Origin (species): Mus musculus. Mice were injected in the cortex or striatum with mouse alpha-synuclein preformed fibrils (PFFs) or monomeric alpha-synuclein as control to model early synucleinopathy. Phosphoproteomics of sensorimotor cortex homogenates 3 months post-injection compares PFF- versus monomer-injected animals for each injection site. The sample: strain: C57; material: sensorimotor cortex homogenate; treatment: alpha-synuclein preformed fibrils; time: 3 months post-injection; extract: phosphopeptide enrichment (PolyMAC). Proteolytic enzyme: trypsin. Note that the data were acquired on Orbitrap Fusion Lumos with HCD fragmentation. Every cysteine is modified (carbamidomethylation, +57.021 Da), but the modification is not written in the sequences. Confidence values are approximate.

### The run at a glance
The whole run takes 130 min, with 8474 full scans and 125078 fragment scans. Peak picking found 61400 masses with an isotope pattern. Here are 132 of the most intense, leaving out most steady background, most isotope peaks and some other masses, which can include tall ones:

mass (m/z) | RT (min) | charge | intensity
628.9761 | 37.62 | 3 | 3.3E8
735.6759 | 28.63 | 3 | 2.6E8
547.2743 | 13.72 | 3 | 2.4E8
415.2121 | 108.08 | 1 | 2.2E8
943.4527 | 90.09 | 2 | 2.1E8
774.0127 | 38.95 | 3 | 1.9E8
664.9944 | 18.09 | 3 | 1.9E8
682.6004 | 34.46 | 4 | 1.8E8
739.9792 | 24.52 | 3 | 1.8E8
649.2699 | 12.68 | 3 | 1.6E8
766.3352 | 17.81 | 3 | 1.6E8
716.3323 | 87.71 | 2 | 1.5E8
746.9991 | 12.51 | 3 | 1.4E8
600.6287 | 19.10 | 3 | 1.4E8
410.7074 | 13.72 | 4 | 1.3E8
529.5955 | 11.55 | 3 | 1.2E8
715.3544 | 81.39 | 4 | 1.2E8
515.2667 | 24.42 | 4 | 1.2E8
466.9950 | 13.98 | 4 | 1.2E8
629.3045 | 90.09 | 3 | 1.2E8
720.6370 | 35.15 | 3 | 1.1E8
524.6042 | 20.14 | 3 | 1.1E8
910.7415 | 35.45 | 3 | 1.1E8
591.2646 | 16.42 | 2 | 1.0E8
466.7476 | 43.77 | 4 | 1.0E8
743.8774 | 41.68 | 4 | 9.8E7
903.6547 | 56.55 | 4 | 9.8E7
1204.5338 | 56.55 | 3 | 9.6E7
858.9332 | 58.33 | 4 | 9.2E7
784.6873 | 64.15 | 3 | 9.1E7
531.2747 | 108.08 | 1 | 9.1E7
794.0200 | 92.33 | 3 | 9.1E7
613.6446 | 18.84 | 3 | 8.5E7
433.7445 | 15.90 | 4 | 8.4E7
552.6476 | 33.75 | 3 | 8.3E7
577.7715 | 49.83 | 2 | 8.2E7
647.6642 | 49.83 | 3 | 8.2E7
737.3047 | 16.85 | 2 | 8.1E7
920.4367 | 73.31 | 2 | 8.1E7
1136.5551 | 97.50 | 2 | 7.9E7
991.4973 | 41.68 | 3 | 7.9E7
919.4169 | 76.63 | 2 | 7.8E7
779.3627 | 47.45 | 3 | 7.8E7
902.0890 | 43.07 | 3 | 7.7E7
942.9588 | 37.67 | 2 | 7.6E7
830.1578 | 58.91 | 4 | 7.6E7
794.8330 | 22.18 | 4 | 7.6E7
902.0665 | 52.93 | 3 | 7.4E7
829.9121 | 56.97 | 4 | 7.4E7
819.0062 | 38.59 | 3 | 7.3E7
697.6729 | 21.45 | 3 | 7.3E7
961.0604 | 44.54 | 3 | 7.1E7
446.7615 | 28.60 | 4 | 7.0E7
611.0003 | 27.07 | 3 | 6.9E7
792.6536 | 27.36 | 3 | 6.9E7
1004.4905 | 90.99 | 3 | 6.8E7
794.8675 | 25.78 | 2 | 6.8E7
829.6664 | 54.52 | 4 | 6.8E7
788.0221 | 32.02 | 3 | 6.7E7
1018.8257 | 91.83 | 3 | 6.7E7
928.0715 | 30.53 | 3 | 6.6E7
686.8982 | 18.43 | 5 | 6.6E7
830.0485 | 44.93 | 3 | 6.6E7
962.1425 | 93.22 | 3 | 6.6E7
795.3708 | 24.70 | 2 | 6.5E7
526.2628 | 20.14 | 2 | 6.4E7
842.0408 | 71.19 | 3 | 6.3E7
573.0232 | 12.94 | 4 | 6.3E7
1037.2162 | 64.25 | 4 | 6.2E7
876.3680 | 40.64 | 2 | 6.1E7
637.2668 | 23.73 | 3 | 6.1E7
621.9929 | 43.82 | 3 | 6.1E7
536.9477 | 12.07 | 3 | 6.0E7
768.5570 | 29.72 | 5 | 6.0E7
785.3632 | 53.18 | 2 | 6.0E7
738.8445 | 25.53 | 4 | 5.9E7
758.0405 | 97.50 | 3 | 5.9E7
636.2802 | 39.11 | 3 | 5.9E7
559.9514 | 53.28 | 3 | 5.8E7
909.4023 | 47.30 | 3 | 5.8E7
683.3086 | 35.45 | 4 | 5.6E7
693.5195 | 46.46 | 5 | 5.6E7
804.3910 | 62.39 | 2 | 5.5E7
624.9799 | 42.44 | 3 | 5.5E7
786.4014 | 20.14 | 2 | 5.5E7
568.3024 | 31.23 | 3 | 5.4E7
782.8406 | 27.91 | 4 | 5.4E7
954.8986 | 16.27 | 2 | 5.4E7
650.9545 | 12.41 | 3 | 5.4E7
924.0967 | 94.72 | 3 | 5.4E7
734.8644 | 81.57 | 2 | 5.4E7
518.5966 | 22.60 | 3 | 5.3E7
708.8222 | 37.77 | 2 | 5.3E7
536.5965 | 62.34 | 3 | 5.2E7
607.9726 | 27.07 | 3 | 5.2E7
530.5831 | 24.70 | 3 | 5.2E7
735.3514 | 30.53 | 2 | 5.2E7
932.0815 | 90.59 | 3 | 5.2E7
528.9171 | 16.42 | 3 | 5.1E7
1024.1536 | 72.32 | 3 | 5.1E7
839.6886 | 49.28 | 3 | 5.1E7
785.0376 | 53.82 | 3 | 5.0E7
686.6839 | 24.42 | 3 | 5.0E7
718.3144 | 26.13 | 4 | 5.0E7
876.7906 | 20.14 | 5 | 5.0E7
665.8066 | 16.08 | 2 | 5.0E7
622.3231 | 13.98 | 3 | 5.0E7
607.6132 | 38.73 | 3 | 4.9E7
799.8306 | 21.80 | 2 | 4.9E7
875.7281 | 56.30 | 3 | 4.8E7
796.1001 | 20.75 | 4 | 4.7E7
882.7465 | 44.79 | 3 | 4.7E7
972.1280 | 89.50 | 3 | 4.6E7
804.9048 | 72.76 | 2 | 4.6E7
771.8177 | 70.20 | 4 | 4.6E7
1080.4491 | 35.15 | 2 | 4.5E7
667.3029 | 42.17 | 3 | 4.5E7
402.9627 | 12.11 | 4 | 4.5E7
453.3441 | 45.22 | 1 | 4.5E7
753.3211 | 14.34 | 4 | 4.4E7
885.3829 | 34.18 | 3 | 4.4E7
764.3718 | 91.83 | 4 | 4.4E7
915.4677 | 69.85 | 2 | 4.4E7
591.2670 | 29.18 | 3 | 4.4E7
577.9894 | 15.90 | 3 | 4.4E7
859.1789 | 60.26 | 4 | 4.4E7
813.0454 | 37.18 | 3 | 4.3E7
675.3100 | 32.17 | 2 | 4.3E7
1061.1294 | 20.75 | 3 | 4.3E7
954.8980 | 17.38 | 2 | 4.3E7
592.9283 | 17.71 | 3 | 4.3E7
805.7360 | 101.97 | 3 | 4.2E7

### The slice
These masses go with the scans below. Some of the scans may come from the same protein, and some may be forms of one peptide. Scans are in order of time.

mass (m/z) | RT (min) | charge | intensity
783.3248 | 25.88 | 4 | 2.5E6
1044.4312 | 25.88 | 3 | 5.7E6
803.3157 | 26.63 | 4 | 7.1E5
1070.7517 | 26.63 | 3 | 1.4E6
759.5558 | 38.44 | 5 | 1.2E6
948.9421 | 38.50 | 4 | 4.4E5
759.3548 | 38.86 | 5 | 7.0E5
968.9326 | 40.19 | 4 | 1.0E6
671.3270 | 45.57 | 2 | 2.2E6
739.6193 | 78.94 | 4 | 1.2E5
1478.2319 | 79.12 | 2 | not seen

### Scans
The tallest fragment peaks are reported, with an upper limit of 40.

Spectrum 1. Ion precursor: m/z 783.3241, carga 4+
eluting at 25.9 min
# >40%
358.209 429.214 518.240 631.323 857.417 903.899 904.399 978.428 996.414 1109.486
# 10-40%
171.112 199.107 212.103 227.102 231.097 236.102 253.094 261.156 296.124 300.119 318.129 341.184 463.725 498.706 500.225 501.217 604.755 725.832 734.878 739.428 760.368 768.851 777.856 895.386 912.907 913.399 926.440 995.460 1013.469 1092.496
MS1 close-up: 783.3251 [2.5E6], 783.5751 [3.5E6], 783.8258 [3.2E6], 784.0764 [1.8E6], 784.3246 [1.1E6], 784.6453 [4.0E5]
Leading candidate: TPDGGHSSQEIKSETSS(+79.97)NPSS(+79.97)PEICPNK - less likely, 25%; alternatively TPDGGHSSQEIKS(+79.97)ETSSNPSS(+79.97)PEICPNK - less likely, 25%; alternatively TPDGGHSSQEIKSETS(+79.97)SNPSS(+79.97)PEICPNK - less likely, 25%; alternatively TPDGGHSSQEIKSET(+79.97)SSNPSS(+79.97)PEICPNK - less likely, 15%
The doubt is over which residue is modified.
Peak identities (best match): 261.156 y2, 358.209 y3, 518.240 y4, 631.323 y5, 760.368 y6, 857.417 y7, 429.214 y7 2+, 604.755 y10 2+, 199.107 b2, 498.706 b10 2+, 1109.486 b11, 777.856 b15 2+, 341.184 y3-NH3, 500.225 y4-H2O, 501.217 y4-NH3, 926.440 y8-H3PO4, 463.725 y8-H3PO4 2+, 1013.469 y9-H3PO4, 296.124 b3-H2O, 768.851 b15-H2O 2+, 912.907 b18-H3PO4 2+, 171.112 a2, 212.103 int NP, 227.102 int PE, 231.097 int ET, 300.119 int SET-H2O, 318.129 int SET

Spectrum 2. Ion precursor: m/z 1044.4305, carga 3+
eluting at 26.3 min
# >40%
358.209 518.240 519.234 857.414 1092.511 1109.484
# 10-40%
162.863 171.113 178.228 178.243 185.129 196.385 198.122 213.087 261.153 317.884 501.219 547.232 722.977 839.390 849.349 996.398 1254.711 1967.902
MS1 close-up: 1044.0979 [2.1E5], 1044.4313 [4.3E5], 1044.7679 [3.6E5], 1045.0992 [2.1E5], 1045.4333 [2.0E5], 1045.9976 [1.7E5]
Leading candidate: TPDGGHSSQEIKSETSS(+79.97)NPSS(+79.97)PEICPNK isolated at M+1 - less likely, 15%; alternatively TPDGGHSSQEIKSETSSNPS(+79.97)S(+79.97)PEICPNK isolated at M+1 - less likely, 10%; alternatively TPDGGHSSQEIKSETS(+79.97)SNPSS(+79.97)PEICPNK isolated at M+1 - less likely, 5%; alternatively TPDGGHSSQEIKS(+79.97)ETSSNPSS(+79.97)PEICPNK isolated at M+1 - less likely, 5%
The doubt is over which residue is modified.
Peak identities (best match): 261.153 y2, 358.209 y3, 518.240 y4, 857.414 y7, 996.398 b10, 1109.484 b11, 501.219 y4-NH3, 547.232 b6-H2O, 849.349 b9-H2O, 171.113 a2, 213.087 int PD

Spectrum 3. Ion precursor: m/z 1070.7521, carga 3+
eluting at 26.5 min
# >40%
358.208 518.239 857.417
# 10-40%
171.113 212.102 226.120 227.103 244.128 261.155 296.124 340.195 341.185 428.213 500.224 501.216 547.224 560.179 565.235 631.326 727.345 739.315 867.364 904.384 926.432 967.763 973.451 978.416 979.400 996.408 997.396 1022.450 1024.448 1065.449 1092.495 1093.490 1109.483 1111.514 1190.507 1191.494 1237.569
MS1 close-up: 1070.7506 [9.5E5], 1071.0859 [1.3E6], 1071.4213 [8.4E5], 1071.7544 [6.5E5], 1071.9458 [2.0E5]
Leading candidate: TPDGGHSSQEIKSETS(+79.97)S(+79.97)NPSS(+79.97)PEICPNK - less likely, 20%; alternatively TPDGGHSSQEIKSETSS(+79.97)NPS(+79.97)S(+79.97)PEICPNK - less likely, 15%; alternatively TPDGGHSSQEIKS(+79.97)ETSS(+79.97)NPSS(+79.97)PEICPNK - less likely, 10%; alternatively TPDGGHSSQEIKSETS(+79.97)SNPS(+79.97)S(+79.97)PEICPNK - less likely, 10%
The doubt is over which residue is modified.
Peak identities (best match): 261.155 y2, 358.208 y3, 518.239 y4, 631.326 y5, 857.417 y7, 565.235 b6, 739.315 b8, 867.364 b9, 996.408 b10, 1109.483 b11, 1237.569 b12, 727.345 b14 2+, 244.128 y2-NH3, 341.185 y3-NH3, 501.216 y4-NH3, 926.432 y8-H3PO4, 1190.507 y10-H2O, 1191.494 y10-NH3, 296.124 b3-H2O, 547.224 b6-H2O, 171.113 a2, 212.102 int NP, 227.103 int PE

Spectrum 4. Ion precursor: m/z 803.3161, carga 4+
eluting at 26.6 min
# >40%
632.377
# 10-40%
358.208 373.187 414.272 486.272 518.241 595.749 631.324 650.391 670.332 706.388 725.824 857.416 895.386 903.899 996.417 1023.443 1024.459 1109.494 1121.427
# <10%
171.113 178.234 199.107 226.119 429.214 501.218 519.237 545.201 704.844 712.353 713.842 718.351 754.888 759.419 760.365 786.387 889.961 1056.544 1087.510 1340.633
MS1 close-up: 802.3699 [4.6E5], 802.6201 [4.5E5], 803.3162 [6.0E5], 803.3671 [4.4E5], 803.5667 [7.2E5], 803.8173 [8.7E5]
Leading candidate: TPDGGHSSQEIKSETSS(+79.97)NPS(+79.97)S(+79.97)PEICPNK - less likely, 20%; alternatively TPDGGHSSQEIKSETS(+79.97)SNPS(+79.97)S(+79.97)PEICPNK - less likely, 15%; alternatively TPDGGHSSQEIKS(+79.97)ETSSNPS(+79.97)S(+79.97)PEICPNK - less likely, 15%; alternatively TPDGGHSSQEIKSET(+79.97)SSNPS(+79.97)S(+79.97)PEICPNK - less likely, 10%
The doubt is over which residue is modified.
Peak identities (best match): 358.208 y3, 518.241 y4, 631.324 y5, 760.365 y6, 857.416 y7, 429.214 y7 2+, 199.107 b2, 996.417 b10, 1109.494 b11, 501.218 y4-NH3, 595.749 y10-H3PO4 2+, 171.113 a2

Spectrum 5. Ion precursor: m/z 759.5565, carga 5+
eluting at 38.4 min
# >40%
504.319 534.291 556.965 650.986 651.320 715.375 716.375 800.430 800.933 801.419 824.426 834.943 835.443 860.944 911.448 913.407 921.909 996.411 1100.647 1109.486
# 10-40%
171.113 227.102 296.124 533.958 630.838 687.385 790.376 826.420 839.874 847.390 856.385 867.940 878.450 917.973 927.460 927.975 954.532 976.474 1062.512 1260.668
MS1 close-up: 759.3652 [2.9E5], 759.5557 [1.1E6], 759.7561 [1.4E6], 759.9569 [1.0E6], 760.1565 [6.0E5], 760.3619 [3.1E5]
Leading candidate: TPDGGHSSQEIKSETSSNPSS(+79.97)PEICPNKEKPFIK isolated at M+1 - highly likely, 85%
Peak identities: 504.319 y4, 1100.647 y9, 1260.668 y10, 630.838 y10 2+, 687.385 y11 2+, 800.430 y13 2+, 533.958 y13 3+, 650.986 y16 3+, 996.411 b10, 1109.486 b11, 921.909 b18 2+, 834.943 y14-H3PO4 2+, 296.124 b3-H2O, 171.113 a2, 227.102 int PE, 534.291 y13 3+ isotope, 651.320 y16 3+ isotope, 800.933 y13 2+ isotope, 835.443 y14-H3PO4 2+ isotope

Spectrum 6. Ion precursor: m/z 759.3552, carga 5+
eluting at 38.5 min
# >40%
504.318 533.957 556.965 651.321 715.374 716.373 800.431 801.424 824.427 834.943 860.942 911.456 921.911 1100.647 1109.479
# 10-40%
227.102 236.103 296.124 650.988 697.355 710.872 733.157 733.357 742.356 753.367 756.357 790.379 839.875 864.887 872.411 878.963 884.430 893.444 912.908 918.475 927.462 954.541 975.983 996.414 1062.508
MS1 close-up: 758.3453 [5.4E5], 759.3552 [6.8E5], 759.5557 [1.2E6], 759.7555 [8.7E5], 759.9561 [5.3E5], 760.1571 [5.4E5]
Leading candidate: TPDGGHSSQEIKSETSSNPSS(+79.97)PEICPNKEKPFIK - highly likely, 85%
Peak identities: 504.318 y4, 1100.647 y9, 800.431 y13 2+, 533.957 y13 3+, 975.983 y16 2+, 650.988 y16 3+, 996.414 b10, 1109.479 b11, 864.887 b17 2+, 921.911 b18 2+, 834.943 y14-H3PO4 2+, 296.124 b3-H2O, 912.908 b18-H2O 2+, 227.102 int PE, 651.321 y16 3+ isotope

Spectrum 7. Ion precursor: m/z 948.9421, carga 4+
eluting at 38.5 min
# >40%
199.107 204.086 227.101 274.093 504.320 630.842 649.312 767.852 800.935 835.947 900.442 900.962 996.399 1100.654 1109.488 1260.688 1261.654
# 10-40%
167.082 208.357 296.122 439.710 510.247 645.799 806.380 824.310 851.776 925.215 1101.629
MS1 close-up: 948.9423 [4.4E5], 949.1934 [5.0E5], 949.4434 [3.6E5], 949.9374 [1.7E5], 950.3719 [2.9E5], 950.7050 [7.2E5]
Leading candidate: TPDGGHSSQEIKSETSSNPSS(+79.97)PEICPNKEKPFIK - less likely, 20%; alternatively TPDGGHSSQEIKSETSSNPS(+79.97)SPEICPNKEKPFIK - less likely, 10%; alternatively TPDGGHSSQEIKSETSS(+79.97)NPSSPEICPNKEKPFIK - less likely, 10%; alternatively TPDGGHSSQEIKSETS(+79.97)SNPSSPEICPNKEKPFIK - less likely, 5%
The doubt is over which residue is modified.
Peak identities (best match): 504.320 y4, 1100.654 y9, 1260.688 y10, 630.842 y10 2+, 199.107 b2, 996.399 b10, 1109.488 b11, 296.122 b3-H2O

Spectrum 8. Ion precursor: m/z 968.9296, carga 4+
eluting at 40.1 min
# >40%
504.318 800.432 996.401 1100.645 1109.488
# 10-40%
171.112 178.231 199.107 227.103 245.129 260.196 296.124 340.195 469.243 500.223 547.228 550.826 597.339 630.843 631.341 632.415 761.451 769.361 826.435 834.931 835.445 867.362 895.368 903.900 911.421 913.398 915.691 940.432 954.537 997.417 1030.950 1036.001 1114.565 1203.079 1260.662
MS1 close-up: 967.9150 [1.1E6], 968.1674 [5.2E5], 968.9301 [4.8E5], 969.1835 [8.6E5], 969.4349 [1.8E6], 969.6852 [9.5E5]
Leading candidate: TPDGGHSSQEIKSETSS(+79.97)NPSS(+79.97)PEICPNKEKPFIK - less likely, 20%; alternatively TPDGGHSSQEIKSETS(+79.97)SNPSS(+79.97)PEICPNKEKPFIK - less likely, 15%; alternatively TPDGGHSSQEIKS(+79.97)ETSSNPSS(+79.97)PEICPNKEKPFIK - less likely, 15%; alternatively TPDGGHSSQEIKSETSSNPS(+79.97)S(+79.97)PEICPNKEKPFIK - less likely, 10%
The doubt is over which residue is modified.
Peak identities (best match): 260.196 y2, 504.318 y4, 632.415 y5, 761.451 y6, 1100.645 y9, 550.826 y9 2+, 630.843 y10 2+, 800.432 y13 2+, 199.107 b2, 867.362 b9, 996.401 b10, 1109.488 b11, 296.124 b3-H2O, 547.228 b6-H2O, 171.112 a2, 227.103 int PE, 245.129 int PF, 469.243 int PNKE, 597.339 int PNKEK, 631.341 y10 2+ isotope

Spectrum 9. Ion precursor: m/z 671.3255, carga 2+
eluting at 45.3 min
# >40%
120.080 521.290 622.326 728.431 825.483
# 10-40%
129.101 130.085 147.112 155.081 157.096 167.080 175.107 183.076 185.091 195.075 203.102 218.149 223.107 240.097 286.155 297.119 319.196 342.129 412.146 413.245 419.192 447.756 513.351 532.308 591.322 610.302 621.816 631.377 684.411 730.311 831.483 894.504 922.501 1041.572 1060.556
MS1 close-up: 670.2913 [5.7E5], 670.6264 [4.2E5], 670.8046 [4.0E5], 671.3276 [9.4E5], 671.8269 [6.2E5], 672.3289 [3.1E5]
Leading candidate: TTFS(+79.97)PPVAAATAK - almost certain, 99%
Peak identities: 147.112 y1, 218.149 y2, 319.196 y3, 532.308 y6, 631.377 y7, 728.431 y8, 825.483 y9, 413.245 y9 2+, 203.102 b2, 129.101 y1-H2O, 130.085 y1-NH3, 894.504 y10-H3PO4, 447.756 y10-H3PO4 2+, 1041.572 y11-H3PO4, 521.290 y11-H3PO4 2+, 185.091 b2-H2O, 419.192 b4-H3PO4, 175.107 a2, 622.326 p-H3PO4 2+, 120.080 immonium F

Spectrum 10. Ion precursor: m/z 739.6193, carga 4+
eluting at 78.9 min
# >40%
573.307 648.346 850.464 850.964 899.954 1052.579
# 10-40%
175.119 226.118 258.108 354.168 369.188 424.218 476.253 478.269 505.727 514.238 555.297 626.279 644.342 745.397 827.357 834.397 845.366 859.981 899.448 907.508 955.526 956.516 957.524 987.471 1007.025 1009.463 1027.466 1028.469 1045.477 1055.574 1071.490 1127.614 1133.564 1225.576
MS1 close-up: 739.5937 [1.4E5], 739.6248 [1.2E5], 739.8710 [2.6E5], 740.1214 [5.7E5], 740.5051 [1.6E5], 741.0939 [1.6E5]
Leading candidate: QELANSSDVTLPDRPLS(+79.97)PPLTAPPTMK - highly likely, 90%
Peak identities: 476.253 y4, 573.307 y5, 644.342 y6, 745.397 y7, 955.526 y9, 478.269 y9 2+, 1052.579 y10, 899.448 y16 2+, 258.108 b2, 845.366 b8, 1045.477 b10, 555.297 y5-H2O, 850.464 y16-H3PO4 2+, 957.524 y18-H3PO4 2+, 354.168 b3-NH3, 424.218 b4-H2O, 626.279 b6-NH3, 827.357 b8-H2O, 1027.466 b10-H2O, 369.188 int PDR, 850.964 y16-H3PO4 2+ isotope, 899.954 y16 2+ isotope, 1028.469 b10-H2O isotope

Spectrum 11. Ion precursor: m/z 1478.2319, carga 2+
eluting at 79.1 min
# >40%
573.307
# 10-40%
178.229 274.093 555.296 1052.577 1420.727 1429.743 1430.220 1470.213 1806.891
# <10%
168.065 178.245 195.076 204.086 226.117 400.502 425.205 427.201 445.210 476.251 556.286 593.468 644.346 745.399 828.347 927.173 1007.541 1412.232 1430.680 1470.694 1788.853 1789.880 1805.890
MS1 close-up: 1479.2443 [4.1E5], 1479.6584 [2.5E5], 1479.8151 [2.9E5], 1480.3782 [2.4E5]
Same neutral mass as scan 10, at another charge and at about the same time. The peaks in common include scan 10's y4, y5, y6, y7 and y10.
Leading candidate: QELANSSDVTLPDRPLS(+79.97)PPLTAPPTMK - about even, 50%
Peak identities: 476.251 y4, 573.307 y5, 644.346 y6, 745.399 y7, 1052.577 y10, 1429.743 y13, 555.296 y5-H2O, 556.286 y5-NH3, 425.205 b4-NH3, 828.347 b8-NH3, 1805.890 b17-H3PO4, 427.201 int PPTM, 1806.891 b17-H3PO4 isotope

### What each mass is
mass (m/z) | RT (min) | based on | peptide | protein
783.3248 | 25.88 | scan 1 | TPDGGHSSQEIKSETSS(+79.97)NPSS(+79.97)PEICPNK (site uncertain) | Rap1gap2
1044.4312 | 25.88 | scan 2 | TPDGGHSSQEIKSETSS(+79.97)NPSS(+79.97)PEICPNK isolated at M+1 (only a guess) | Rap1gap2, if the peptide is right
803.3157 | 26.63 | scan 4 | TPDGGHSSQEIKSETSS(+79.97)NPS(+79.97)S(+79.97)PEICPNK (only a guess) | Rap1gap2, if the peptide is right
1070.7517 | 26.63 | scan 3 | TPDGGHSSQEIKSETS(+79.97)S(+79.97)NPSS(+79.97)PEICPNK (only a guess) | Rap1gap2, if the peptide is right
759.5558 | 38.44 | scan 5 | TPDGGHSSQEIKSETSSNPSS(+79.97)PEICPNKEKPFIK isolated at M+1 | Rap1gap2
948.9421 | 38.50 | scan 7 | TPDGGHSSQEIKSETSSNPSS(+79.97)PEICPNKEKPFIK (only a guess) | Rap1gap2, if the peptide is right
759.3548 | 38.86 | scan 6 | TPDGGHSSQEIKSETSSNPSS(+79.97)PEICPNKEKPFIK | Rap1gap2
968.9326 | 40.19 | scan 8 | TPDGGHSSQEIKSETSS(+79.97)NPSS(+79.97)PEICPNKEKPFIK (only a guess) | Rap1gap2, if the peptide is right
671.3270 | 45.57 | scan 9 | TTFS(+79.97)PPVAAATAK | Rap1gap2
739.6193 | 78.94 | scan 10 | QELANSSDVTLPDRPLS(+79.97)PPLTAPPTMK | Rap1gap2
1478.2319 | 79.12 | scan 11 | QELANSSDVTLPDRPLS(+79.97)PPLTAPPTMK (uncertain) | Rap1gap2, if the peptide is right

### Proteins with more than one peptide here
- Scans 1, 5, 6, 9 and 10: 4 peptides of Rap1 GTPase-activating protein 2 (Rap1gap2, Q5SVL6). These scans cover residues 10-36, 522-534 and 574-607 of its 712 residues. Scans 2, 3, 4, 7, 8 and 11 may belong here too.